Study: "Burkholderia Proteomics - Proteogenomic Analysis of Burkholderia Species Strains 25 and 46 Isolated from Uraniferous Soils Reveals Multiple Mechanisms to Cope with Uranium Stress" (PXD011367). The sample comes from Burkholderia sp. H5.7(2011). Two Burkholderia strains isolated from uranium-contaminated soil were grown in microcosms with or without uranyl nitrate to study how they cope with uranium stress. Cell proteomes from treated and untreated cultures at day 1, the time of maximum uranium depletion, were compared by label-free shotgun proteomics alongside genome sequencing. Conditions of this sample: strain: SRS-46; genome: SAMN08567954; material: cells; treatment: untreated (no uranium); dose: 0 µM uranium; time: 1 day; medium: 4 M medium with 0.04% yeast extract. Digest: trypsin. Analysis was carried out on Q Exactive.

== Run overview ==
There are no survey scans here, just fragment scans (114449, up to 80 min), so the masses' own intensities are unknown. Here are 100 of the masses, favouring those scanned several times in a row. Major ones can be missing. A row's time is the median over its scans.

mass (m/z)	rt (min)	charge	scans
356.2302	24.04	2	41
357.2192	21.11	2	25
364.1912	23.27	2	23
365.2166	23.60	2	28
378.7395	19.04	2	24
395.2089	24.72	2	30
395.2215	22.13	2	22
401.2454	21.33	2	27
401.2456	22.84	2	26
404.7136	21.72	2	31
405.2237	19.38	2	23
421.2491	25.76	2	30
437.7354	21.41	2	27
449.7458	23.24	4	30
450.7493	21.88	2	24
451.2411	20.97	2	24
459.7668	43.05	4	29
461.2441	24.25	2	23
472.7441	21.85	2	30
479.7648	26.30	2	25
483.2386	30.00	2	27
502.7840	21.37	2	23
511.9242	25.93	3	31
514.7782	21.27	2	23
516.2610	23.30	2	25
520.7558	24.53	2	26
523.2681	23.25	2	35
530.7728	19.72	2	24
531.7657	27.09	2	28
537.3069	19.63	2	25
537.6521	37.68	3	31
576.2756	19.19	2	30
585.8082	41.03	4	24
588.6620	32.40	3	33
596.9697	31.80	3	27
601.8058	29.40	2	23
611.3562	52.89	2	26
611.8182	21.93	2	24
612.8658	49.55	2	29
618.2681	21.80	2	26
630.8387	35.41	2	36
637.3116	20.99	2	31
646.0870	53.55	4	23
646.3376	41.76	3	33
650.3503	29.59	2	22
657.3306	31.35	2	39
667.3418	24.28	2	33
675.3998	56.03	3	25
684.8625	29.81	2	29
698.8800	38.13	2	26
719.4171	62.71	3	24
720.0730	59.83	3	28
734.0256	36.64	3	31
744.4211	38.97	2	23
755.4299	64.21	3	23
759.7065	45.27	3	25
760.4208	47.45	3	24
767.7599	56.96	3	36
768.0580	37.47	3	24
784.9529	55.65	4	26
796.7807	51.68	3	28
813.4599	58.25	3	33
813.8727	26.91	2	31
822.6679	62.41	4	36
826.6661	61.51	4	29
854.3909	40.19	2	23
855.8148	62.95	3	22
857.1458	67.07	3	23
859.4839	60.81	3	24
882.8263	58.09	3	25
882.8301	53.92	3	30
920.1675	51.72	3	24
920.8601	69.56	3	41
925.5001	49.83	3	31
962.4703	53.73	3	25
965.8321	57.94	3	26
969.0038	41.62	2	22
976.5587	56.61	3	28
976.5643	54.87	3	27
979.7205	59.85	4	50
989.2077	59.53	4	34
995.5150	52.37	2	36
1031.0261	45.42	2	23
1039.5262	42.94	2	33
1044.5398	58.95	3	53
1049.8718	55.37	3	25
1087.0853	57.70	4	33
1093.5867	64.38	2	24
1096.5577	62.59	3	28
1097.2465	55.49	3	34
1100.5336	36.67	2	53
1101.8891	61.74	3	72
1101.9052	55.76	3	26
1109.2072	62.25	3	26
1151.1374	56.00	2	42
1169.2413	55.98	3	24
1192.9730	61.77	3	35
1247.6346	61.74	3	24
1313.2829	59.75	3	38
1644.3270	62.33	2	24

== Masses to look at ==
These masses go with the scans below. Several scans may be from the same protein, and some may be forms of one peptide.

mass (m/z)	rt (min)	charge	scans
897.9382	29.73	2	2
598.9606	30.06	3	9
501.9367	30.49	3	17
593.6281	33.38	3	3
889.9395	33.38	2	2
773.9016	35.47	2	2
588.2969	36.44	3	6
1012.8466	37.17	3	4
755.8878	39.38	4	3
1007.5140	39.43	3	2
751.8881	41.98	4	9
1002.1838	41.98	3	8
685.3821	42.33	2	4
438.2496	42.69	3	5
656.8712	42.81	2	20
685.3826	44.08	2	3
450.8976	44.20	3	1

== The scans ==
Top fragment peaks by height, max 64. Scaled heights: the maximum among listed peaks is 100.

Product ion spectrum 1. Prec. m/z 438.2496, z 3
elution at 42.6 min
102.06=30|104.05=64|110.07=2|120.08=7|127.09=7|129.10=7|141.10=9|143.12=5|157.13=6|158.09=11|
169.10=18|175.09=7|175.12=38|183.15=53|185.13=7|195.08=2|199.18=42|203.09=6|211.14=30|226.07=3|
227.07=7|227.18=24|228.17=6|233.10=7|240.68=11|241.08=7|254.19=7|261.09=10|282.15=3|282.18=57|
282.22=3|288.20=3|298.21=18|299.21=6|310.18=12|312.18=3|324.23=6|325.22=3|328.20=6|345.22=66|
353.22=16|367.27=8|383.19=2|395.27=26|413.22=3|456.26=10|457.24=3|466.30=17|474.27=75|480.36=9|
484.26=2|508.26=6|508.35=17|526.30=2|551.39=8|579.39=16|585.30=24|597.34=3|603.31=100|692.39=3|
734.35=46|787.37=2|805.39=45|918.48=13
Proposed sequence: LIAPIAMEEGLR [confident, 99%]
Protein: Elongation factor Tu (tuf, P33167, Burkholderia cepacia)
Ions assigned:
102.06=30 = immonium E|104.05=64 = immonium M|110.07=2 = ?|120.08=7 = ?|127.09=7 = ?|129.10=7 = ?|141.10=9 = internal AP-CO|143.12=5 = ?|157.13=6 = internal IA-CO|158.09=11 = y1-NH3|
169.10=18 = internal AP|175.09=7 = internal AM-CO|175.12=38 = y1|183.15=53 = internal PI-CO|185.13=7 = internal IA|195.08=2 = ?|199.18=42 = a2|203.09=6 = internal AM|211.14=30 = internal PI|226.07=3 = ?|
227.07=7 = ?|227.18=24 = b2|228.17=6 = ?|233.10=7 = internal ME-CO|240.68=11 = ?|241.08=7 = ?|254.19=7 = ?|261.09=10 = internal ME|282.15=3 = ?|282.18=57 = internal IAP|
282.22=3 = ?|288.20=3 = y2|298.21=18 = b3|299.21=6 = ?|310.18=12 = ?|312.18=3 = ?|324.23=6 = ?|325.22=3 = ?|328.20=6 = y3-NH3|345.22=66 = y3|
353.22=16 = internal APIA|367.27=8 = a4|383.19=2 = ?|395.27=26 = b4|413.22=3 = internal PIAM|456.26=10 = y4-H2O|457.24=3 = y4-NH3|466.30=17 = ?|474.27=75 = y4|480.36=9 = a5|
484.26=2 = ?|508.26=6 = y9^2|508.35=17 = b5|526.30=2 = ?|551.39=8 = a6|579.39=16 = b6|585.30=24 = y5-H2O|597.34=3 = ?|603.31=100 = y5|692.39=3 = ?|
734.35=46 = y6|787.37=2 = ?|805.39=45 = y7|918.48=13 = y8

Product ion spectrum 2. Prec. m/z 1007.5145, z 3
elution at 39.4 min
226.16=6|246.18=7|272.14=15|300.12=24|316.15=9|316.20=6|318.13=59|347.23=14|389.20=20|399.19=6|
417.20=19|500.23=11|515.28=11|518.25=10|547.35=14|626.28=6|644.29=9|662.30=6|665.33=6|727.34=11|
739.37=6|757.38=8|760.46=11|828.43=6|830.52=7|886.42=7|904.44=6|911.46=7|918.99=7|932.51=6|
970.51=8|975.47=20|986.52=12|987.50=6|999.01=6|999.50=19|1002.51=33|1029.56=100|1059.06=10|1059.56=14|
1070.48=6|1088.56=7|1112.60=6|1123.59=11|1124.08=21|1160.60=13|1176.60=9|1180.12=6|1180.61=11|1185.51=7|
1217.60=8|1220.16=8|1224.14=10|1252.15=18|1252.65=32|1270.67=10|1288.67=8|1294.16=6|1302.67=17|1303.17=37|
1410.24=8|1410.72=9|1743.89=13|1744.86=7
Proposed sequence: TTDVTGSIELPKDKEM[+15.9949]VMPGDNVSITVK [likely, 75%]; TTDVTGSIELPKDKEMVM[+15.9949]PGDNVSITVK [unlikely, 20%]
These differ only in where the modification sits.
Protein: Elongation factor Tu (tuf, P33167, Burkholderia cepacia)
Ions assigned for the leading candidate:
226.16=6 = internal PK|246.18=7 = y2|272.14=15 = ?|300.12=24 = b3-H2O|316.15=9 = internal TDV|316.20=6 = ?|318.13=59 = b3|347.23=14 = y3|389.20=20 = a4|399.19=6 = b4-H2O|
417.20=19 = b4|500.23=11 = b5-H2O|515.28=11 = y10^2|518.25=10 = b5|547.35=14 = y5|626.28=6 = ?|644.29=9 = b7-H2O|662.30=6 = b7|665.33=6 = ?|727.34=11 = ?|
739.37=6 = ?|757.38=8 = b8-H2O|760.46=11 = y7|828.43=6 = ?|830.52=7 = ?|886.42=7 = b9-H2O|904.44=6 = b9|911.46=7 = ?|918.99=7 = ?|932.51=6 = y9|
970.51=8 = y18-CH4SO^2|975.47=20 = ?|986.52=12 = ?|987.50=6 = b18-H2O^2|999.01=6 = ?|999.50=19 = b10-H2O|1002.51=33 = y18^2|1029.56=100 = y10|1059.06=10 = y19^2|1059.56=14 = y19^2 13C|
1070.48=6 = ?|1088.56=7 = ?|1112.60=6 = ?|1123.59=11 = ?|1124.08=21 = ?|1160.60=13 = y11|1176.60=9 = ?|1180.12=6 = y21^2|1180.61=11 = y21^2 13C|1185.51=7 = ?|
1217.60=8 = ?|1220.16=8 = ?|1224.14=10 = ?|1252.15=18 = y23^2|1252.65=32 = y23^2 13C|1270.67=10 = y24-CH4SO^2|1288.67=8 = ?|1294.16=6 = y24-NH3^2|1302.67=17 = y24^2|1303.17=37 = y24^2 13C|
1410.24=8 = ?|1410.72=9 = ?|1743.89=13 = ?|1744.86=7 = ?

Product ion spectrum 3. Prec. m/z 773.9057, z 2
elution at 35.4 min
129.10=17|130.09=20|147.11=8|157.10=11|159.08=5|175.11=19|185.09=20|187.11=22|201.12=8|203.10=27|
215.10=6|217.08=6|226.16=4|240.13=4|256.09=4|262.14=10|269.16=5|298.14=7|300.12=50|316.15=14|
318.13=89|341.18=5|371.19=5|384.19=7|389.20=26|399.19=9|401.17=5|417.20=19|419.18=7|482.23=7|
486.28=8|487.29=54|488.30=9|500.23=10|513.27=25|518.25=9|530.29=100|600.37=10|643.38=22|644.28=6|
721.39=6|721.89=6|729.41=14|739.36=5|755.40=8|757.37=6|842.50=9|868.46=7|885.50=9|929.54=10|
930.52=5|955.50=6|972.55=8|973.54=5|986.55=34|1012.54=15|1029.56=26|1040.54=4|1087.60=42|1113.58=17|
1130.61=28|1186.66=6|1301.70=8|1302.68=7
Proposed sequence: no peptide assigned

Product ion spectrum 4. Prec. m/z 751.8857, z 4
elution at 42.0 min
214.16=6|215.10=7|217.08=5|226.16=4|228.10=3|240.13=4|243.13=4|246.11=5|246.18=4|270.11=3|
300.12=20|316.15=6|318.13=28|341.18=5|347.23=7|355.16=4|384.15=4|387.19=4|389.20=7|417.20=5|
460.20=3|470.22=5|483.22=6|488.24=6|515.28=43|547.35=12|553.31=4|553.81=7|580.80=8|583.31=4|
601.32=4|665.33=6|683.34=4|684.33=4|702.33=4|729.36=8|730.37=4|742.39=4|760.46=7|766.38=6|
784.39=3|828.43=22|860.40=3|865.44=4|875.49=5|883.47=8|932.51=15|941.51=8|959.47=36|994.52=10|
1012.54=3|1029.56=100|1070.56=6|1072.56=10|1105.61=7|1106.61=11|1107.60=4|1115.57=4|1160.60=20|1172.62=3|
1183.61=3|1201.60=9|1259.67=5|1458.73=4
Proposed sequence: TTDVTGSIELPKDKEMVMPGDNVSITVK [probable, 90%]
Protein: Elongation factor Tu (tuf, P33167, Burkholderia cepacia)
Ions assigned:
214.16=6 = ?|215.10=7 = internal DV|217.08=5 = internal TD|226.16=4 = internal PK|228.10=3 = internal TGS-H2O|240.13=4 = ?|243.13=4 = internal IE|246.11=5 = internal TGS|246.18=4 = y2|270.11=3 = internal PGD|
300.12=20 = b3-H2O|316.15=6 = internal TDV|318.13=28 = b3|341.18=5 = internal PKD|347.23=7 = y3|355.16=4 = ?|384.15=4 = internal PGDN|387.19=4 = internal GSIE|389.20=7 = a4|417.20=5 = b4|
460.20=3 = ?|470.22=5 = ?|483.22=6 = internal PGDNV|488.24=6 = ?|515.28=43 = y10^2|547.35=12 = y5|553.31=4 = ?|553.81=7 = ?|580.80=8 = y11^2|583.31=4 = ?|
601.32=4 = ?|665.33=6 = ?|683.34=4 = ?|684.33=4 = ?|702.33=4 = ?|729.36=8 = internal PKDKEM|730.37=4 = ?|742.39=4 = ?|760.46=7 = y7|766.38=6 = ?|
784.39=3 = ?|828.43=22 = ?|860.40=3 = ?|865.44=4 = ?|875.49=5 = y8|883.47=8 = ?|932.51=15 = y9|941.51=8 = ?|959.47=36 = ?|994.52=10 = y18^2|
1012.54=3 = y10-NH3|1029.56=100 = y10|1070.56=6 = ?|1072.56=10 = ?|1105.61=7 = ?|1106.61=11 = ?|1107.60=4 = ?|1115.57=4 = y20^2|1160.60=20 = y11|1172.62=3 = ?|
1183.61=3 = ?|1201.60=9 = ?|1259.67=5 = y12|1458.73=4 = ?

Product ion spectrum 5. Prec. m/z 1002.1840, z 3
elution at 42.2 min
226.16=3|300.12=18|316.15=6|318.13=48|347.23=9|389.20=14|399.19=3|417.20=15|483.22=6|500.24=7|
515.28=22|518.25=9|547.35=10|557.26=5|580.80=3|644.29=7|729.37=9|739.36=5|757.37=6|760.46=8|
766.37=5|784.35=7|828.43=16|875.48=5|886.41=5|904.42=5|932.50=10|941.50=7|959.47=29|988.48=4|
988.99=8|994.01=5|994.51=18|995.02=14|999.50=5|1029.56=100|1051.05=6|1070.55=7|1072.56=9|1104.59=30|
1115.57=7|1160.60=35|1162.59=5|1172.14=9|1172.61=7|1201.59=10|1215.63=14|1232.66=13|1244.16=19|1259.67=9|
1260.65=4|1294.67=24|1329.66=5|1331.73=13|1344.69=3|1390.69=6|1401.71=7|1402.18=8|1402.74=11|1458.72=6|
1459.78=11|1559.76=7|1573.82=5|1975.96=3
Same neutral mass as scan 4, at another charge and at about the same time. The peaks in common include scan 4's y9, y10, y10^2, y11, y11^2, y12, y18^2 and y20^2.
Proposed sequence: TTDVTGSIELPKDKEMVMPGDNVSITVK [confident, 99%]
Protein: Elongation factor Tu (tuf, P33167, Burkholderia cepacia)
Ions assigned:
226.16=3 = internal PK|300.12=18 = b3-H2O|316.15=6 = internal TDV|318.13=48 = b3|347.23=9 = y3|389.20=14 = a4|399.19=3 = b4-H2O|417.20=15 = b4|483.22=6 = internal PGDNV|500.24=7 = b5-H2O|
515.28=22 = y10^2|518.25=9 = b5|547.35=10 = y5|557.26=5 = b6-H2O|580.80=3 = y11^2|644.29=7 = b7-H2O|729.37=9 = ?|739.36=5 = ?|757.37=6 = b8-H2O|760.46=8 = y7|
766.37=5 = ?|784.35=7 = ?|828.43=16 = ?|875.48=5 = y8|886.41=5 = b9-H2O|904.42=5 = b9|932.50=10 = y9|941.50=7 = ?|959.47=29 = ?|988.48=4 = b18^2|
988.99=8 = b18^2 13C|994.01=5 = ?|994.51=18 = y18^2|995.02=14 = ?|999.50=5 = b10-H2O|1029.56=100 = y10|1051.05=6 = y19^2|1070.55=7 = ?|1072.56=9 = ?|1104.59=30 = ?|
1115.57=7 = y20^2|1160.60=35 = y11|1162.59=5 = ?|1172.14=9 = y21^2|1172.61=7 = ?|1201.59=10 = ?|1215.63=14 = y22^2|1232.66=13 = ?|1244.16=19 = y23^2|1259.67=9 = y12|
1260.65=4 = ?|1294.67=24 = y24^2|1329.66=5 = b25^2|1331.73=13 = ?|1344.69=3 = ?|1390.69=6 = y13|1401.71=7 = y26^2|1402.18=8 = ?|1402.74=11 = ?|1458.72=6 = ?|
1459.78=11 = ?|1559.76=7 = ?|1573.82=5 = ?|1975.96=3 = b18

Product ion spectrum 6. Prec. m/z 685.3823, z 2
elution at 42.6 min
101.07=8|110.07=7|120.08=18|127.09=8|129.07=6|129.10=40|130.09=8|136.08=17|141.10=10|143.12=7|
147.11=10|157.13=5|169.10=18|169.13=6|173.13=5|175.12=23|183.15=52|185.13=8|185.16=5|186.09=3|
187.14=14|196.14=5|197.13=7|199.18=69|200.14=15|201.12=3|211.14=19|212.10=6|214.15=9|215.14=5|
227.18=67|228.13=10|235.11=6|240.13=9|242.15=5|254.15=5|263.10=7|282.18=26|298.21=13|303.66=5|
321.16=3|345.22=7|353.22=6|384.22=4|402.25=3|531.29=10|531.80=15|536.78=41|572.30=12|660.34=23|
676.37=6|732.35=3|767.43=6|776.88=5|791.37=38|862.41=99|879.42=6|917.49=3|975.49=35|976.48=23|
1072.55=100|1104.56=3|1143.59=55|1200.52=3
Relative to scan 1, this peptide measures about 57.02 Da heavier. Recurring here: that scan's b2, b3, y1 and y3. Shifted by that mass: scan 1's y4 to 531.29, y5 to 660.34, y6 to 791.37, y7 to 862.41, y8 to 975.49.
Proposed sequence: LIAPIAMEE[+57.0215]GLR [likely, 65%]
Protein: Elongation factor Tu (tuf, P33167, Burkholderia cepacia), if the peptide is right
Ions assigned:
101.07=8 = ?|110.07=7 = ?|120.08=18 = ?|127.09=8 = ?|129.07=6 = ?|129.10=40 = ?|130.09=8 = ?|136.08=17 = ?|141.10=10 = internal AP-CO|143.12=7 = ?|
147.11=10 = ?|157.13=5 = internal IA-CO|169.10=18 = internal AP|169.13=6 = ?|173.13=5 = ?|175.12=23 = y1|183.15=52 = internal PI-CO|185.13=8 = internal IA|185.16=5 = ?|186.09=3 = ?|
187.14=14 = ?|196.14=5 = ?|197.13=7 = ?|199.18=69 = a2|200.14=15 = ?|201.12=3 = ?|211.14=19 = internal PI|212.10=6 = ?|214.15=9 = ?|215.14=5 = ?|
227.18=67 = b2|228.13=10 = ?|235.11=6 = ?|240.13=9 = ?|242.15=5 = ?|254.15=5 = ?|263.10=7 = ?|282.18=26 = internal IAP|298.21=13 = b3|303.66=5 = ?|
321.16=3 = ?|345.22=7 = y3|353.22=6 = internal APIA|384.22=4 = ?|402.25=3 = ?|531.29=10 = y4|531.80=15 = ?|536.78=41 = y9^2|572.30=12 = y10^2|660.34=23 = y5|
676.37=6 = prec-H2O^2|732.35=3 = ?|767.43=6 = ?|776.88=5 = ?|791.37=38 = y6|862.41=99 = y7|879.42=6 = ?|917.49=3 = ?|975.49=35 = y8|976.48=23 = ?|
1072.55=100 = y9|1104.56=3 = ?|1143.59=55 = y10|1200.52=3 = ?

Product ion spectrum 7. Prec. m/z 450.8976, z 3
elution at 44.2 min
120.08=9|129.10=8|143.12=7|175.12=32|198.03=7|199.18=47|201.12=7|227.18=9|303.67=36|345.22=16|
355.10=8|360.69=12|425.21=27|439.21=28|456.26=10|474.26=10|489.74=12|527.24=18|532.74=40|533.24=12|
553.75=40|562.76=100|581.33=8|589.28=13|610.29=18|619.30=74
Against scan 1, the neutral mass is about 37.94 Da heavier. Shared peaks include that scan's b2, y1, y3 and y4. Moved by the same mass, divided by the ion's charge: that scan's y9^2 to 527.24.
Proposed sequence: LIAPIAMEEGLR with a calcium ion in place of two protons (+37.947 Da); the site is not settled [probable, 90%]
Protein: Elongation factor Tu (tuf, P33167, Burkholderia cepacia)
Ions assigned:
120.08=9 = ?|129.10=8 = ?|143.12=7 = ?|175.12=32 = y1|198.03=7 = ?|199.18=47 = a2|201.12=7 = ?|227.18=9 = b2|303.67=36 = ?|345.22=16 = y3|
355.10=8 = ?|360.69=12 = ?|425.21=27 = ?|439.21=28 = ?|456.26=10 = y4-H2O|474.26=10 = y4|489.74=12 = ?|527.24=18 = y9^2|532.74=40 = ?|533.24=12 = ?|
553.75=40 = y10-H2O^2|562.76=100 = y10^2|581.33=8 = ?|589.28=13 = ?|610.29=18 = y11-H2O^2|619.30=74 = y11^2

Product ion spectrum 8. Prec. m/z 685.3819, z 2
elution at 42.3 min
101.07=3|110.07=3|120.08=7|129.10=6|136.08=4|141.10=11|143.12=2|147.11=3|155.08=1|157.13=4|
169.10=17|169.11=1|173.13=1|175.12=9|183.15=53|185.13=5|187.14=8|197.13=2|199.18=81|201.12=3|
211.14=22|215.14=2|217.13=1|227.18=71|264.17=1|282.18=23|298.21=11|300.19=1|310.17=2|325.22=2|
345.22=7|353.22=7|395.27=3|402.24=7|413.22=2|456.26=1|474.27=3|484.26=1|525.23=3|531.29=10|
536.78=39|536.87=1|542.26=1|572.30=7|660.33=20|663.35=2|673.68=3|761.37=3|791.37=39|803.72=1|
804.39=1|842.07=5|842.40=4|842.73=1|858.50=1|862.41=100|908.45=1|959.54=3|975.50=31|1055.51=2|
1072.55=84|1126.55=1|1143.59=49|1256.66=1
Relative to scan 1, the neutral mass is about 57.02 Da heavier. The peaks in common include scan 1's b2, b3, b4, y1, y3 and y4. Moved by the same mass, divided by the ion's charge: scan 1's y5 to 660.33, y6 to 791.37, y7 to 862.41, y8 to 975.50, y9^2 to 536.78.
Proposed sequence: LIAPIAME[+57.0215]EGLR [possible, 50%]; LIAPIAMEE[+57.0215]GLR [unlikely, 20%]
These differ only in where the modification sits.
Protein: Elongation factor Tu (tuf, P33167, Burkholderia cepacia), if the peptide is right
Ions assigned for the leading candidate:
101.07=3 = ?|110.07=3 = ?|120.08=7 = ?|129.10=6 = ?|136.08=4 = ?|141.10=11 = internal AP-CO|143.12=2 = ?|147.11=3 = ?|155.08=1 = ?|157.13=4 = internal IA-CO|
169.10=17 = internal AP|169.11=1 = ?|173.13=1 = ?|175.12=9 = y1|183.15=53 = internal PI-CO|185.13=5 = internal IA|187.14=8 = ?|197.13=2 = ?|199.18=81 = a2|201.12=3 = ?|
211.14=22 = internal PI|215.14=2 = ?|217.13=1 = ?|227.18=71 = b2|264.17=1 = ?|282.18=23 = internal IAP|298.21=11 = b3|300.19=1 = ?|310.17=2 = ?|325.22=2 = ?|
345.22=7 = y3|353.22=7 = internal APIA|395.27=3 = b4|402.24=7 = ?|413.22=2 = internal PIAM|456.26=1 = y4-H2O|474.27=3 = y4|484.26=1 = ?|525.23=3 = ?|531.29=10 = ?|
536.78=39 = y9^2|536.87=1 = ?|542.26=1 = ?|572.30=7 = y10^2|660.33=20 = y5|663.35=2 = ?|673.68=3 = ?|761.37=3 = ?|791.37=39 = y6|803.72=1 = ?|
804.39=1 = ?|842.07=5 = ?|842.40=4 = ?|842.73=1 = ?|858.50=1 = ?|862.41=100 = y7|908.45=1 = ?|959.54=3 = ?|975.50=31 = y8|1055.51=2 = ?|
1072.55=84 = y9|1126.55=1 = y10-NH3|1143.59=49 = y10|1256.66=1 = y11

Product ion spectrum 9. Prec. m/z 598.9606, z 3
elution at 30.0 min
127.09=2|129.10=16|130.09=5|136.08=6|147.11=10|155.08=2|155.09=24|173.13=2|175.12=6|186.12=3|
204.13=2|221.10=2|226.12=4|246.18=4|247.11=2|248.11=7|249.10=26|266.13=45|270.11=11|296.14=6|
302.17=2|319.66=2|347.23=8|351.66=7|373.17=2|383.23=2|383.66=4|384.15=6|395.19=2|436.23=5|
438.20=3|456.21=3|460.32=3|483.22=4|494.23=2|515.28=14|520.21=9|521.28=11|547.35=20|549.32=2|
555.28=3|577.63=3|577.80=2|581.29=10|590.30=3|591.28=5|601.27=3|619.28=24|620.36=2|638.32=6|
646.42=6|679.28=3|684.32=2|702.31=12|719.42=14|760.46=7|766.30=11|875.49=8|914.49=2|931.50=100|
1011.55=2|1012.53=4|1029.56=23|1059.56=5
Relative to scan 4, this peptide measures about 1209.65 Da lighter. Recurring here: that scan's y2, y3, y5, y7, y8, y10 and y10^2.
Proposed sequence: DKEM[+15.9949]VM[+15.9949]PGDNVSITVK [confident, 99%]
Protein: Elongation factor Tu (tuf, P33167, Burkholderia cepacia)
Ions assigned:
127.09=2 = ?|129.10=16 = y1-H2O|130.09=5 = y1-NH3|136.08=6 = ?|147.11=10 = y1|155.08=2 = ?|155.09=24 = ?|173.13=2 = ?|175.12=6 = ?|186.12=3 = ?|
204.13=2 = ?|221.10=2 = ?|226.12=4 = b2-H2O|246.18=4 = y2|247.11=2 = ?|248.11=7 = ?|249.10=26 = ?|266.13=45 = ?|270.11=11 = internal PGD|296.14=6 = ?|
302.17=2 = internal SIT|319.66=2 = ?|347.23=8 = y3|351.66=7 = ?|373.17=2 = b3|383.23=2 = ?|383.66=4 = b6^2|384.15=6 = internal PGDN|395.19=2 = ?|436.23=5 = ?|
438.20=3 = ?|456.21=3 = b4-CH4SO|460.32=3 = y4|483.22=4 = internal PGDNV|494.23=2 = ?|515.28=14 = y10^2|520.21=9 = b4|521.28=11 = ?|547.35=20 = y5|549.32=2 = ?|
555.28=3 = b5-CH4SO|577.63=3 = prec-CH4SO^3|577.80=2 = ?|581.29=10 = ?|590.30=3 = ?|591.28=5 = a5|601.27=3 = b5-H2O|619.28=24 = b5|620.36=2 = ?|638.32=6 = ?|
646.42=6 = y6|679.28=3 = ?|684.32=2 = ?|702.31=12 = b6-CH4SO|719.42=14 = ?|760.46=7 = y7|766.30=11 = b6|875.49=8 = y8|914.49=2 = ?|931.50=100 = ?|
1011.55=2 = y10-H2O|1012.53=4 = y10-NH3|1029.56=23 = y10|1059.56=5 = ?

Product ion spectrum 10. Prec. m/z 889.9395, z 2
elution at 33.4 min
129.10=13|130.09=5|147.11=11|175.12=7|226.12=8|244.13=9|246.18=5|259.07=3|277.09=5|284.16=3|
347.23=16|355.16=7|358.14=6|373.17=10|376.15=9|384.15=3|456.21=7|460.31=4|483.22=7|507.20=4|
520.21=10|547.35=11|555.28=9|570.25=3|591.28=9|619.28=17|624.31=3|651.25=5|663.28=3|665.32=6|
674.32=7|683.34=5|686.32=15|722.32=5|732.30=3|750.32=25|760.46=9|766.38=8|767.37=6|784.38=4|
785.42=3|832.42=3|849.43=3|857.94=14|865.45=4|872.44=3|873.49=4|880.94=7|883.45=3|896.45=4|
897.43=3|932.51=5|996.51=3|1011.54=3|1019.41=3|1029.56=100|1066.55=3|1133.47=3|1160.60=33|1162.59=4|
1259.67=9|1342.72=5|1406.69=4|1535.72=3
Against scan 9, the neutral mass is about 16.00 Da lighter. Shared peaks include that scan's b5, y1, y2, y3, y4, y5, y7 and y10. Shifted by that mass: scan 9's b6 to 750.32.
Proposed sequence: DKEM[+15.9949]VMPGDNVSITVK [confident, 99%]
Protein: Elongation factor Tu (tuf, P33167, Burkholderia cepacia)
Ions assigned:
129.10=13 = y1-H2O|130.09=5 = y1-NH3|147.11=11 = y1|175.12=7 = ?|226.12=8 = b2-H2O|244.13=9 = b2|246.18=5 = y2|259.07=3 = internal EM[+15.9949]-H2O|277.09=5 = internal EM[+15.9949]|284.16=3 = ?|
347.23=16 = y3|355.16=7 = b3-H2O|358.14=6 = internal EM[+15.9949]V-H2O|373.17=10 = b3|376.15=9 = internal EM[+15.9949]V|384.15=3 = internal PGDN|456.21=7 = b4-CH4SO|460.31=4 = y4|483.22=7 = internal PGDNV|507.20=4 = internal EM[+15.9949]VM|
520.21=10 = b4|547.35=11 = y5|555.28=9 = b5-CH4SO|570.25=3 = internal PGDNVS|591.28=9 = a5|619.28=17 = b5|624.31=3 = ?|651.25=5 = ?|663.28=3 = ?|665.32=6 = ?|
674.32=7 = ?|683.34=5 = ?|686.32=15 = b6-CH4SO|722.32=5 = a6|732.30=3 = b6-H2O|750.32=25 = b6|760.46=9 = y7|766.38=8 = ?|767.37=6 = ?|784.38=4 = ?|
785.42=3 = ?|832.42=3 = y15^2|849.43=3 = ?|857.94=14 = prec-CH4SO^2|865.45=4 = ?|872.44=3 = ?|873.49=4 = ?|880.94=7 = ?|883.45=3 = ?|896.45=4 = ?|
897.43=3 = ?|932.51=5 = y9|996.51=3 = ?|1011.54=3 = y10-H2O|1019.41=3 = b9|1029.56=100 = y10|1066.55=3 = ?|1133.47=3 = b10|1160.60=33 = y11|1162.59=4 = ?|
1259.67=9 = y12|1342.72=5 = ?|1406.69=4 = y13|1535.72=3 = ?

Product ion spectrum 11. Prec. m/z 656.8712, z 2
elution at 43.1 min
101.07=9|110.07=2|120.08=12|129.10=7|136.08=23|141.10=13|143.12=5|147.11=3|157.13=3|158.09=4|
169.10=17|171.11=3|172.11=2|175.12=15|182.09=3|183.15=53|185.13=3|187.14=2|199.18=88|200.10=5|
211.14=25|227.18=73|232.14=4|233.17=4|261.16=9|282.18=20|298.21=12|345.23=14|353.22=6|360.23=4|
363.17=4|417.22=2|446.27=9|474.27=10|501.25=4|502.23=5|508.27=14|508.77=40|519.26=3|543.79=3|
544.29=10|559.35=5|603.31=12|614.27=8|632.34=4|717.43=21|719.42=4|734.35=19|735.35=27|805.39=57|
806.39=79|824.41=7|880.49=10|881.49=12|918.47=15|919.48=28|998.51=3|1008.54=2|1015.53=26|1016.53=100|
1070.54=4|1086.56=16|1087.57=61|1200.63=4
The same neutral mass as scan 1, in a different charge state and at about the same time. Shared peaks include scan 1's y1, y3, y4, y5, y6, y7, y8 and y9^2.
Proposed sequence: LIAPIAMEEGLR [confident, 99%]
Protein: Elongation factor Tu (tuf, P33167, Burkholderia cepacia)
Ions assigned:
101.07=9 = ?|110.07=2 = ?|120.08=12 = ?|129.10=7 = ?|136.08=23 = ?|141.10=13 = ?|143.12=5 = ?|147.11=3 = ?|157.13=3 = ?|158.09=4 = y1-NH3|
169.10=17 = ?|171.11=3 = ?|172.11=2 = ?|175.12=15 = y1|182.09=3 = ?|183.15=53 = ?|185.13=3 = ?|187.14=2 = ?|199.18=88 = a2|200.10=5 = ?|
211.14=25 = ?|227.18=73 = b2|232.14=4 = ?|233.17=4 = ?|261.16=9 = ?|282.18=20 = internal IAP|298.21=12 = b3|345.23=14 = y3|353.22=6 = internal APIA|360.23=4 = ?|
363.17=4 = ?|417.22=2 = ?|446.27=9 = ?|474.27=10 = y4|501.25=4 = ?|502.23=5 = ?|508.27=14 = y9^2|508.77=40 = ?|519.26=3 = ?|543.79=3 = y10^2|
544.29=10 = ?|559.35=5 = ?|603.31=12 = y5|614.27=8 = ?|632.34=4 = ?|717.43=21 = ?|719.42=4 = ?|734.35=19 = y6|735.35=27 = ?|805.39=57 = y7|
806.39=79 = ?|824.41=7 = ?|880.49=10 = ?|881.49=12 = ?|918.47=15 = y8|919.48=28 = ?|998.51=3 = ?|1008.54=2 = ?|1015.53=26 = y9|1016.53=100 = ?|
1070.54=4 = ?|1086.56=16 = y10|1087.57=61 = ?|1200.63=4 = ?

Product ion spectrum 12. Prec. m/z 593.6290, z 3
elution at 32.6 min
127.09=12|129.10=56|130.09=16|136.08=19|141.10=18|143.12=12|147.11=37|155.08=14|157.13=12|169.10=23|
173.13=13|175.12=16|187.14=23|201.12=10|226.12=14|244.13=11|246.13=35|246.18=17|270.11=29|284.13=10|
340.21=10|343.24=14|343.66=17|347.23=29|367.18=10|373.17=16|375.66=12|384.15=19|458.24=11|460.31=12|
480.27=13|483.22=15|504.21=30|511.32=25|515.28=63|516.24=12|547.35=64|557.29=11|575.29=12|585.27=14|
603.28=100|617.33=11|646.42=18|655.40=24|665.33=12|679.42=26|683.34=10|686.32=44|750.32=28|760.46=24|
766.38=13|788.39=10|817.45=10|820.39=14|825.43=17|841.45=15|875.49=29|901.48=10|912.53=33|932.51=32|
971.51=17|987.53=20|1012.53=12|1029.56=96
Same neutral mass as scan 10, at another charge. A modification may sit on another residue here, which would move the fragments between the two sites. Recurring here: scan 10's y1, y2, y3, y4, y5, y7, y9 and y10.
Proposed sequence: DKEMVM[+15.9949]PGDNVSITVK [confident, 99%]
Protein: Elongation factor Tu (tuf, P33167, Burkholderia cepacia)
Ions assigned:
127.09=12 = internal PG-CO|129.10=56 = y1-H2O|130.09=16 = y1-NH3|136.08=19 = ?|141.10=18 = ?|143.12=12 = ?|147.11=37 = y1|155.08=14 = internal PG|157.13=12 = ?|169.10=23 = ?|
173.13=13 = internal SI-CO|175.12=16 = ?|187.14=23 = ?|201.12=10 = internal SI|226.12=14 = b2-H2O|244.13=11 = b2|246.13=35 = ?|246.18=17 = y2|270.11=29 = internal PGD|284.13=10 = ?|
340.21=10 = ?|343.24=14 = ?|343.66=17 = ?|347.23=29 = y3|367.18=10 = ?|373.17=16 = b3|375.66=12 = b6^2|384.15=19 = internal PGDN|458.24=11 = y9-NH3^2|460.31=12 = y4|
480.27=13 = ?|483.22=15 = internal PGDNV|504.21=30 = b4|511.32=25 = ?|515.28=63 = y10^2|516.24=12 = ?|547.35=64 = y5|557.29=11 = ?|575.29=12 = a5|585.27=14 = b5-H2O|
603.28=100 = b5|617.33=11 = ?|646.42=18 = y6|655.40=24 = ?|665.33=12 = ?|679.42=26 = ?|683.34=10 = ?|686.32=44 = b6-CH4SO|750.32=28 = b6|760.46=24 = y7|
766.38=13 = ?|788.39=10 = ?|817.45=10 = ?|820.39=14 = ?|825.43=17 = ?|841.45=15 = ?|875.49=29 = y8|901.48=10 = ?|912.53=33 = ?|932.51=32 = y9|
971.51=17 = ?|987.53=20 = ?|1012.53=12 = y10-NH3|1029.56=96 = y10

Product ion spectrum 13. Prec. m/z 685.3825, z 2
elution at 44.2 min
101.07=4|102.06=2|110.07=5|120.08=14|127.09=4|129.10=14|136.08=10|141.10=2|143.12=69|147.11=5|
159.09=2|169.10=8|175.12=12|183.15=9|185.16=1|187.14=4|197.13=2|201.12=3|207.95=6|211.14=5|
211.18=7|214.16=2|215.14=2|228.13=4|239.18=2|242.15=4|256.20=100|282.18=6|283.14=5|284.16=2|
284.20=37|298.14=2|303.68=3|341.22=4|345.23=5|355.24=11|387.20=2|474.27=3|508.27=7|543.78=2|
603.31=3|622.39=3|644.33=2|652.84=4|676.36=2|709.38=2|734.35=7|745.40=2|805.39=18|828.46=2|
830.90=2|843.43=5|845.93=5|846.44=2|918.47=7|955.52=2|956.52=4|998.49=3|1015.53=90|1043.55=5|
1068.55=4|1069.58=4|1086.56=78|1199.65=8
Relative to scan 11, the neutral mass is about 57.02 Da heavier. Recurring here: that scan's y5, y6, y7, y8, y9, y9^2, y10 and y10^2. Shifted by that mass: scan 11's b2 to 284.20, b3 to 355.24.
Proposed sequence: [+57.0215]-LIAPIAMEEGLR [likely, 65%]
Protein: Elongation factor Tu (tuf, P33167, Burkholderia cepacia), if the peptide is right
Ions assigned:
101.07=4 = ?|102.06=2 = immonium E|110.07=5 = ?|120.08=14 = ?|127.09=4 = ?|129.10=14 = ?|136.08=10 = ?|141.10=2 = internal AP-CO|143.12=69 = a1|147.11=5 = ?|
159.09=2 = ?|169.10=8 = internal AP|175.12=12 = y1|183.15=9 = internal PI-CO|185.16=1 = ?|187.14=4 = ?|197.13=2 = ?|201.12=3 = ?|207.95=6 = ?|211.14=5 = internal PI|
211.18=7 = ?|214.16=2 = ?|215.14=2 = ?|228.13=4 = ?|239.18=2 = ?|242.15=4 = ?|256.20=100 = a2|282.18=6 = internal IAP|283.14=5 = ?|284.16=2 = ?|
284.20=37 = b2|298.14=2 = ?|303.68=3 = ?|341.22=4 = ?|345.23=5 = y3|355.24=11 = b3|387.20=2 = ?|474.27=3 = y4|508.27=7 = y9^2|543.78=2 = y10^2|
603.31=3 = y5|622.39=3 = ?|644.33=2 = ?|652.84=4 = ?|676.36=2 = ?|709.38=2 = ?|734.35=7 = y6|745.40=2 = ?|805.39=18 = y7|828.46=2 = ?|
830.90=2 = ?|843.43=5 = ?|845.93=5 = ?|846.44=2 = ?|918.47=7 = y8|955.52=2 = ?|956.52=4 = ?|998.49=3 = y9-NH3|1015.53=90 = y9|1043.55=5 = ?|
1068.55=4 = y10-H2O|1069.58=4 = ?|1086.56=78 = y10|1199.65=8 = y11

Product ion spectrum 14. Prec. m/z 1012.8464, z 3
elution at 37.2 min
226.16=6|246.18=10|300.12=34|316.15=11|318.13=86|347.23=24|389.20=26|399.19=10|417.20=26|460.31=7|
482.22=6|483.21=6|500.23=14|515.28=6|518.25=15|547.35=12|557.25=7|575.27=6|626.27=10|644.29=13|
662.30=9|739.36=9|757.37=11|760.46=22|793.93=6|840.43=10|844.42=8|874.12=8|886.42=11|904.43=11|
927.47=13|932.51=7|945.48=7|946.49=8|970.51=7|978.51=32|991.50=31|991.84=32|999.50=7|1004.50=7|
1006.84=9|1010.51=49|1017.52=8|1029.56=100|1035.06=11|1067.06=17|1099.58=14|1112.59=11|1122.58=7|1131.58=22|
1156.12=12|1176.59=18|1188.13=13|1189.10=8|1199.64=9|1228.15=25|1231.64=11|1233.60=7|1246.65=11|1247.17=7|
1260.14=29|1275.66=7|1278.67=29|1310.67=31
Relative to scan 5, this peptide measures about 31.99 Da heavier. Recurring here: that scan's b5, b9, y3, y5, y7, y9, y10 and y10^2. Shifted by that mass, divided by the ion's charge: that scan's b18^2 to 1004.50, y18^2 to 1010.51, y19^2 to 1067.06, y20^2 to 1131.58, y21^2 to 1188.13.
Proposed sequence: TTDVTGSIELPKDKEM[+15.9949]VM[+15.9949]PGDNVSITVK [confident, 99%]
Protein: Elongation factor Tu (tuf, P33167, Burkholderia cepacia)
Ions assigned:
226.16=6 = internal PK|246.18=10 = y2|300.12=34 = b3-H2O|316.15=11 = internal TDV|318.13=86 = b3|347.23=24 = y3|389.20=26 = a4|399.19=10 = b4-H2O|417.20=26 = b4|460.31=7 = y4|
482.22=6 = ?|483.21=6 = ?|500.23=14 = b5-H2O|515.28=6 = y10^2|518.25=15 = b5|547.35=12 = y5|557.25=7 = b6-H2O|575.27=6 = b6|626.27=10 = ?|644.29=13 = b7-H2O|
662.30=9 = b7|739.36=9 = ?|757.37=11 = b8-H2O|760.46=22 = y7|793.93=6 = ?|840.43=10 = y15^2|844.42=8 = ?|874.12=8 = ?|886.42=11 = b9-H2O|904.43=11 = b9|
927.47=13 = ?|932.51=7 = y9|945.48=7 = y26^3|946.49=8 = ?|970.51=7 = ?|978.51=32 = y18-CH4SO^2|991.50=31 = ?|991.84=32 = ?|999.50=7 = b10-H2O|1004.50=7 = b18^2|
1006.84=9 = prec-H2O^3|1010.51=49 = y18^2|1017.52=8 = b10|1029.56=100 = y10|1035.06=11 = y19-CH4SO^2|1067.06=17 = y19^2|1099.58=14 = y20-CH4SO^2|1112.59=11 = y11-CH4SO|1122.58=7 = y20-H2O^2|1131.58=22 = y20^2|
1156.12=12 = y21-CH4SO^2|1176.59=18 = y11|1188.13=13 = y21^2|1189.10=8 = ?|1199.64=9 = y22-CH4SO^2|1228.15=25 = y23-CH4SO^2|1231.64=11 = y22^2|1233.60=7 = ?|1246.65=11 = ?|1247.17=7 = ?|
1260.14=29 = y23^2|1275.66=7 = y12|1278.67=29 = y24-CH4SO^2|1310.67=31 = y24^2

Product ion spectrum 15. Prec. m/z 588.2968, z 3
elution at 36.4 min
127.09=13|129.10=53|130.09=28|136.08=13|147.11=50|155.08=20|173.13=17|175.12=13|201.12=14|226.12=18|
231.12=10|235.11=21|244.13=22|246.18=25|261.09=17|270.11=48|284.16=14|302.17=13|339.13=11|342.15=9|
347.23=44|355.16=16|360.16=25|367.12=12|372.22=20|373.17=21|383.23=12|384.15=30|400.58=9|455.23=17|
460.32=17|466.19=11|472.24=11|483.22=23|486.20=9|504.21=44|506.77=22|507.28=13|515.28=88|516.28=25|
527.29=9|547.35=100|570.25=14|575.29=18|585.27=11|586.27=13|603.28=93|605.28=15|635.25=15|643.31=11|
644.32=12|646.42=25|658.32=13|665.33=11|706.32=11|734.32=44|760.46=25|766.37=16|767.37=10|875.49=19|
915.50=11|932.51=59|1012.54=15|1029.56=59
Compared with scan 10, this peptide measures about 16.00 Da lighter. Recurring here: that scan's y1, y2, y3, y4, y5, y7, y9 and y10. Shifted by that mass: that scan's b4 to 504.21, b5 to 603.28, b6 to 734.32.
Proposed sequence: DKEMVMPGDNVSITVK [confident, 99%]
Protein: Elongation factor Tu (tuf, P33167, Burkholderia cepacia)
Ions assigned:
127.09=13 = internal PG-CO|129.10=53 = y1-H2O|130.09=28 = y1-NH3|136.08=13 = ?|147.11=50 = y1|155.08=20 = internal PG|173.13=17 = internal SI-CO|175.12=13 = ?|201.12=14 = internal SI|226.12=18 = b2-H2O|
231.12=10 = internal MV|235.11=21 = ?|244.13=22 = b2|246.18=25 = y2|261.09=17 = internal EM|270.11=48 = internal PGD|284.16=14 = internal SIT-H2O|302.17=13 = internal SIT|339.13=11 = ?|342.15=9 = internal EMV-H2O|
347.23=44 = y3|355.16=16 = b3-H2O|360.16=25 = internal EMV|367.12=12 = ?|372.22=20 = y7-NH3^2|373.17=21 = b3|383.23=12 = ?|384.15=30 = internal PGDN|400.58=9 = ?|455.23=17 = ?|
460.32=17 = y4|466.19=11 = ?|472.24=11 = ?|483.22=23 = internal PGDNV|486.20=9 = ?|504.21=44 = b4|506.77=22 = y10-NH3^2|507.28=13 = ?|515.28=88 = y10^2|516.28=25 = ?|
527.29=9 = ?|547.35=100 = y5|570.25=14 = internal PGDNVS|575.29=18 = a5|585.27=11 = b5-H2O|586.27=13 = ?|603.28=93 = b5|605.28=15 = ?|635.25=15 = ?|643.31=11 = ?|
644.32=12 = ?|646.42=25 = y6|658.32=13 = ?|665.33=11 = ?|706.32=11 = a6|734.32=44 = b6|760.46=25 = y7|766.37=16 = ?|767.37=10 = ?|875.49=19 = y8|
915.50=11 = ?|932.51=59 = y9|1012.54=15 = y10-NH3|1029.56=59 = y10

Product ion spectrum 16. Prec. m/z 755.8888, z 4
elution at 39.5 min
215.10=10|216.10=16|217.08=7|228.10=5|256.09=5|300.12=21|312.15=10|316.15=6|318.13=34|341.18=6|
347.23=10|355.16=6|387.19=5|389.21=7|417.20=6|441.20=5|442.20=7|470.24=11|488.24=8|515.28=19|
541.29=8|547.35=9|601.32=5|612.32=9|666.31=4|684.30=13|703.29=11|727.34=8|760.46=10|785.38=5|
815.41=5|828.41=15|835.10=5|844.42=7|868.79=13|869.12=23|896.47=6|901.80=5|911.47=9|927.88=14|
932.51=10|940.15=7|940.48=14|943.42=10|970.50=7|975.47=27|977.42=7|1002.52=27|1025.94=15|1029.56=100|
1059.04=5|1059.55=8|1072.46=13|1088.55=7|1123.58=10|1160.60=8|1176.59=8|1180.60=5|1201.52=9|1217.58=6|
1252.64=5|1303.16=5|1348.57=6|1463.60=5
Against scan 14, the neutral mass is about 15.99 Da lighter. Recurring here: scan 14's b3, b4, y3, y5, y7, y9, y10 and y10^2. Shifted by that mass, divided by the ion's charge: that scan's y11 to 1160.60, y18^2 to 1002.52, y19^2 to 1059.04, y20^2 to 1123.58, y26^3 to 940.15.
Proposed sequence: TTDVTGSIELPKDKEM[+15.9949]VMPGDNVSITVK [possible, 60%]; TTDVTGSIELPKDKEMVM[+15.9949]PGDNVSITVK [unlikely, 30%]
These differ only in where the modification sits.
Protein: Elongation factor Tu (tuf, P33167, Burkholderia cepacia)
Ions assigned for the leading candidate:
215.10=10 = internal DV|216.10=16 = ?|217.08=7 = internal TD|228.10=5 = ?|256.09=5 = ?|300.12=21 = b3-H2O|312.15=10 = ?|316.15=6 = internal TDV|318.13=34 = b3|341.18=6 = internal PKD|
347.23=10 = y3|355.16=6 = ?|387.19=5 = internal GSIE|389.21=7 = a4|417.20=6 = b4|441.20=5 = ?|442.20=7 = ?|470.24=11 = ?|488.24=8 = ?|515.28=19 = y10^2|
541.29=8 = ?|547.35=9 = y5|601.32=5 = ?|612.32=9 = ?|666.31=4 = ?|684.30=13 = ?|703.29=11 = ?|727.34=8 = ?|760.46=10 = y7|785.38=5 = ?|
815.41=5 = ?|828.41=15 = ?|835.10=5 = y23^3|844.42=7 = ?|868.79=13 = y24^3|869.12=23 = y24^3 13C|896.47=6 = ?|901.80=5 = y25^3|911.47=9 = ?|927.88=14 = ?|
932.51=10 = y9|940.15=7 = y26^3|940.48=14 = y26^3 13C|943.42=10 = ?|970.50=7 = ?|975.47=27 = ?|977.42=7 = ?|1002.52=27 = y18^2|1025.94=15 = ?|1029.56=100 = y10|
1059.04=5 = y19^2|1059.55=8 = y19^2 13C|1072.46=13 = ?|1088.55=7 = ?|1123.58=10 = y20^2|1160.60=8 = y11|1176.59=8 = ?|1180.60=5 = ?|1201.52=9 = ?|1217.58=6 = ?|
1252.64=5 = ?|1303.16=5 = ?|1348.57=6 = ?|1463.60=5 = ?

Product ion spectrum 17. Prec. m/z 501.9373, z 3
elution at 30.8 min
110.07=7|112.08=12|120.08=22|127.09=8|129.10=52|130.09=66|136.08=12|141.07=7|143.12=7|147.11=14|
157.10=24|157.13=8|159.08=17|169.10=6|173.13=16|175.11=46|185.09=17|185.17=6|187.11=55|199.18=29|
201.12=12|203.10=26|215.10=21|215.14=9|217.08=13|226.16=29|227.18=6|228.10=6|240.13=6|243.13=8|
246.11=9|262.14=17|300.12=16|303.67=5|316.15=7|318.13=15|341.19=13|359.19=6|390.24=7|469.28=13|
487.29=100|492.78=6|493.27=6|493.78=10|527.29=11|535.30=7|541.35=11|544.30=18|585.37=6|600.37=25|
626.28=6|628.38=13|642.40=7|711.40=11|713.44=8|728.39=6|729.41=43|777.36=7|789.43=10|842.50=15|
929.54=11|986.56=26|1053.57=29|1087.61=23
Relative to scan 5, this peptide measures about 1500.74 Da lighter. The peaks in common include that scan's b3. Moved by the same mass, divided by the ion's charge: that scan's y23^2 to 493.78 (y9^2 here), y24^2 to 544.30 (y10^2 here).
Proposed sequence: TTDVTGSIELPKDK [confident, 99%]
Protein: Elongation factor Tu (tuf, P33167, Burkholderia cepacia)
Ions assigned:
110.07=7 = ?|112.08=12 = ?|120.08=22 = ?|127.09=8 = ?|129.10=52 = y1-H2O|130.09=66 = y1-NH3|136.08=12 = ?|141.07=7 = internal TG-H2O|143.12=7 = ?|147.11=14 = y1|
157.10=24 = ?|157.13=8 = ?|159.08=17 = internal TG|169.10=6 = ?|173.13=16 = internal VT-CO|175.11=46 = a2|185.09=17 = b2-H2O|185.17=6 = ?|187.11=55 = y3-NH3^2|199.18=29 = ?|
201.12=12 = internal VT|203.10=26 = b2|215.10=21 = internal DV|215.14=9 = internal IE-CO|217.08=13 = internal TD|226.16=29 = internal PK|227.18=6 = ?|228.10=6 = internal TGS-H2O|240.13=6 = ?|243.13=8 = internal IE|
246.11=9 = internal TGS|262.14=17 = y2|300.12=16 = b3-H2O|303.67=5 = ?|316.15=7 = internal TDV|318.13=15 = b3|341.19=13 = internal PKD|359.19=6 = internal TGSI|390.24=7 = y3|469.28=13 = y4-H2O|
487.29=100 = y4|492.78=6 = ?|493.27=6 = ?|493.78=10 = y9^2|527.29=11 = ?|535.30=7 = y10-H2O^2|541.35=11 = ?|544.30=18 = y10^2|585.37=6 = ?|600.37=25 = y5|
626.28=6 = ?|628.38=13 = ?|642.40=7 = ?|711.40=11 = y6-H2O|713.44=8 = ?|728.39=6 = ?|729.41=43 = y6|777.36=7 = ?|789.43=10 = ?|842.50=15 = y7|
929.54=11 = y8|986.56=26 = y9|1053.57=29 = ?|1087.61=23 = y10

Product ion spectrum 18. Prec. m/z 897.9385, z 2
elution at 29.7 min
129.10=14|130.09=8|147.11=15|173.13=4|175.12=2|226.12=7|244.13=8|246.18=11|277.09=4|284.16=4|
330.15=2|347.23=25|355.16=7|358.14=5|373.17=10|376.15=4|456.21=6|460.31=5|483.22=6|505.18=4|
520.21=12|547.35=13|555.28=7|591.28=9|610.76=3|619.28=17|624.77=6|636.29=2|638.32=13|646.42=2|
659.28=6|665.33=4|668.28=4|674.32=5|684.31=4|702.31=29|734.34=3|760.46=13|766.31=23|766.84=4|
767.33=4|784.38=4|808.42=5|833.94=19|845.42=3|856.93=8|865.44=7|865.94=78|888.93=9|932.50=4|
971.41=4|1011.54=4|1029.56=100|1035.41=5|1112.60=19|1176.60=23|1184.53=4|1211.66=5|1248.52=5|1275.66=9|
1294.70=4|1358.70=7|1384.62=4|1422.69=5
The same neutral mass as scan 9, at another charge and at about the same time. The peaks in common include that scan's y1, y2, y3, y4, y5, y6, y7 and y10.
Proposed sequence: DKEM[+15.9949]VM[+15.9949]PGDNVSITVK [confident, 99%]
Protein: Elongation factor Tu (tuf, P33167, Burkholderia cepacia)
Ions assigned:
129.10=14 = y1-H2O|130.09=8 = y1-NH3|147.11=15 = y1|173.13=4 = ?|175.12=2 = ?|226.12=7 = b2-H2O|244.13=8 = b2|246.18=11 = y2|277.09=4 = internal EM[+15.9949]|284.16=4 = ?|
330.15=2 = ?|347.23=25 = y3|355.16=7 = b3-H2O|358.14=5 = internal EM[+15.9949]V-H2O|373.17=10 = b3|376.15=4 = internal EM[+15.9949]V|456.21=6 = b4-CH4SO|460.31=5 = y4|483.22=6 = internal PGDNV|505.18=4 = ?|
520.21=12 = b4|547.35=13 = y5|555.28=7 = b5-CH4SO|591.28=9 = a5|610.76=3 = ?|619.28=17 = b5|624.77=6 = b11^2|636.29=2 = ?|638.32=13 = ?|646.42=2 = y6|
659.28=6 = b12-H2O^2|665.33=4 = ?|668.28=4 = b12^2|674.32=5 = ?|684.31=4 = ?|702.31=29 = b6-CH4SO|734.34=3 = ?|760.46=13 = y7|766.31=23 = b6|766.84=4 = b14-NH3^2|
767.33=4 = ?|784.38=4 = ?|808.42=5 = ?|833.94=19 = ?|845.42=3 = ?|856.93=8 = ?|865.44=7 = ?|865.94=78 = prec-CH4SO^2|888.93=9 = prec-H2O^2|932.50=4 = y9|
971.41=4 = b9-CH4SO|1011.54=4 = y10-H2O|1029.56=100 = y10|1035.41=5 = b9|1112.60=19 = y11-CH4SO|1176.60=23 = y11|1184.53=4 = b11-CH4SO|1211.66=5 = y12-CH4SO|1248.52=5 = b11|1275.66=9 = y12|
1294.70=4 = ?|1358.70=7 = y13-CH4SO|1384.62=4 = ?|1422.69=5 = y13

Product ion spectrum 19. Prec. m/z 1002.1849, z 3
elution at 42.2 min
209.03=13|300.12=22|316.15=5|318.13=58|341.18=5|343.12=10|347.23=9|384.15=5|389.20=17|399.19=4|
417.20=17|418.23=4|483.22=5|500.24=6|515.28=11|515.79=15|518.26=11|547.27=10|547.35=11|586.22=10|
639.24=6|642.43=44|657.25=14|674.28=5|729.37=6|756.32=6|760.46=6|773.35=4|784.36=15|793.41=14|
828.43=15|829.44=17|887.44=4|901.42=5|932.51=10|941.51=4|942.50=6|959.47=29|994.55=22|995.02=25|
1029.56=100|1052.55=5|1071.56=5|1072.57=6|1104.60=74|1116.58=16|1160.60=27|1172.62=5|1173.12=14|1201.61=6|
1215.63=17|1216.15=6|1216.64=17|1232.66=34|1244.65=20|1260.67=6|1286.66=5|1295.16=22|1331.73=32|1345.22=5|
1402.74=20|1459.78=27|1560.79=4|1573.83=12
The same precursor as scan 5 and at about the same time. The peaks in common include that scan's y3, y5, y7, y9, y10, y10^2, y11 and y22^2.
Proposed sequence: TTDVTGSIELPKDKEMVMPGDNVSITVK [probable, 90%]
Protein: Elongation factor Tu (tuf, P33167, Burkholderia cepacia)
Ions assigned:
209.03=13 = ?|300.12=22 = b3-H2O|316.15=5 = internal TDV|318.13=58 = b3|341.18=5 = internal PKD|343.12=10 = ?|347.23=9 = y3|384.15=5 = internal PGDN|389.20=17 = a4|399.19=4 = b4-H2O|
417.20=17 = b4|418.23=4 = ?|483.22=5 = internal PGDNV|500.24=6 = b5-H2O|515.28=11 = y10^2|515.79=15 = y10^2 13C|518.26=11 = ?|547.27=10 = ?|547.35=11 = y5|586.22=10 = ?|
639.24=6 = ?|642.43=44 = ?|657.25=14 = ?|674.28=5 = ?|729.37=6 = ?|756.32=6 = ?|760.46=6 = y7|773.35=4 = ?|784.36=15 = ?|793.41=14 = ?|
828.43=15 = ?|829.44=17 = ?|887.44=4 = ?|901.42=5 = ?|932.51=10 = y9|941.51=4 = ?|942.50=6 = ?|959.47=29 = ?|994.55=22 = ?|995.02=25 = ?|
1029.56=100 = y10|1052.55=5 = ?|1071.56=5 = ?|1072.57=6 = ?|1104.60=74 = ?|1116.58=16 = ?|1160.60=27 = y11|1172.62=5 = ?|1173.12=14 = ?|1201.61=6 = ?|
1215.63=17 = y22^2|1216.15=6 = ?|1216.64=17 = ?|1232.66=34 = ?|1244.65=20 = ?|1260.67=6 = ?|1286.66=5 = ?|1295.16=22 = ?|1331.73=32 = ?|1345.22=5 = ?|
1402.74=20 = ?|1459.78=27 = ?|1560.79=4 = ?|1573.83=12 = ?

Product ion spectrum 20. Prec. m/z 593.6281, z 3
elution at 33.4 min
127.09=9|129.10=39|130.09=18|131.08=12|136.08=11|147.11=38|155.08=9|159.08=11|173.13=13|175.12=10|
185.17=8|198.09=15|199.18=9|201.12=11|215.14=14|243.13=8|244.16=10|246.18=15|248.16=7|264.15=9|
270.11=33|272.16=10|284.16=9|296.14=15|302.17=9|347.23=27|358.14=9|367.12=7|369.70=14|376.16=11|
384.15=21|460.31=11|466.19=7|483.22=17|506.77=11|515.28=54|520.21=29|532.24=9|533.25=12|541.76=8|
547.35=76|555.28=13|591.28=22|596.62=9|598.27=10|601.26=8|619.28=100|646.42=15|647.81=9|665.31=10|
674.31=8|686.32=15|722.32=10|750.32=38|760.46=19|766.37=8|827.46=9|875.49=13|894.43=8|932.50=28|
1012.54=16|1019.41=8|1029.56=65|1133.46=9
Same neutral mass as scan 10, at another charge and at about the same time. Shared peaks include that scan's y1, y2, y3, y4, y5, y7, y9 and y10.
Proposed sequence: DKEM[+15.9949]VMPGDNVSITVK [confident, 99%]
Protein: Elongation factor Tu (tuf, P33167, Burkholderia cepacia)
Ions assigned:
127.09=9 = internal PG-CO|129.10=39 = y1-H2O|130.09=18 = y1-NH3|131.08=12 = ?|136.08=11 = ?|147.11=38 = y1|155.08=9 = internal PG|159.08=11 = ?|173.13=13 = internal SI-CO|175.12=10 = ?|
185.17=8 = ?|198.09=15 = ?|199.18=9 = ?|201.12=11 = internal SI|215.14=14 = internal IT|243.13=8 = ?|244.16=10 = ?|246.18=15 = y2|248.16=7 = ?|264.15=9 = ?|
270.11=33 = internal PGD|272.16=10 = ?|284.16=9 = internal SIT-H2O|296.14=15 = ?|302.17=9 = internal SIT|347.23=27 = y3|358.14=9 = internal EM[+15.9949]V-H2O|367.12=7 = ?|369.70=14 = ?|376.16=11 = internal EM[+15.9949]V|
384.15=21 = internal PGDN|460.31=11 = y4|466.19=7 = ?|483.22=17 = internal PGDNV|506.77=11 = y10-NH3^2|515.28=54 = y10^2|520.21=29 = b4|532.24=9 = ?|533.25=12 = ?|541.76=8 = ?|
547.35=76 = y5|555.28=13 = b5-CH4SO|591.28=22 = a5|596.62=9 = ?|598.27=10 = ?|601.26=8 = b5-H2O|619.28=100 = b5|646.42=15 = ?|647.81=9 = ?|665.31=10 = ?|
674.31=8 = ?|686.32=15 = b6-CH4SO|722.32=10 = a6|750.32=38 = b6|760.46=19 = y7|766.37=8 = ?|827.46=9 = ?|875.49=13 = y8|894.43=8 = ?|932.50=28 = y9|
1012.54=16 = y10-NH3|1019.41=8 = b9|1029.56=65 = y10|1133.46=9 = b10

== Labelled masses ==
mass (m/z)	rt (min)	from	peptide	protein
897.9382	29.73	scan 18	DKEM[+15.9949]VM[+15.9949]PGDNVSITVK	tuf
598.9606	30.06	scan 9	DKEM[+15.9949]VM[+15.9949]PGDNVSITVK	tuf
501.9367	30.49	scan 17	TTDVTGSIELPKDK	tuf
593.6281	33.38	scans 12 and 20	DKEMVM[+15.9949]PGDNVSITVK	tuf
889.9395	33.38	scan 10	DKEM[+15.9949]VMPGDNVSITVK	tuf
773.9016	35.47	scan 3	not assigned	-
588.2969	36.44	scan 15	DKEMVMPGDNVSITVK	tuf
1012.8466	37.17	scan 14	TTDVTGSIELPKDKEM[+15.9949]VM[+15.9949]PGDNVSITVK	tuf
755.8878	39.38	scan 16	TTDVTGSIELPKDKEM[+15.9949]VMPGDNVSITVK (site uncertain)	tuf
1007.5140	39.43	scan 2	TTDVTGSIELPKDKEM[+15.9949]VMPGDNVSITVK (site uncertain)	tuf
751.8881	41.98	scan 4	TTDVTGSIELPKDKEMVMPGDNVSITVK	tuf
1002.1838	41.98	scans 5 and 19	TTDVTGSIELPKDKEMVMPGDNVSITVK	tuf
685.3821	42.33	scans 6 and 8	LIAPIAMEE[+57.0215]GLR (uncertain)	tuf, if the peptide is right
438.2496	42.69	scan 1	LIAPIAMEEGLR	tuf
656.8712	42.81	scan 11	LIAPIAMEEGLR	tuf
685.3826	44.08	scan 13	[+57.0215]-LIAPIAMEEGLR (uncertain)	tuf, if the peptide is right
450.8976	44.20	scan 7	LIAPIAMEEGLR + a calcium ion in place of two protons (+37.947 Da) (site open)	tuf

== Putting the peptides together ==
- Scans 1, 2, 4, 5, 7, 9, 10, 11, 12, 14, 15, 16, 17, 18, 19 and 20: 4 peptides of Elongation factor Tu (tuf, P33167, Burkholderia cepacia). These scans cover residues 337-376 of its 396 residues. Scans 6, 8 and 13 may belong here too.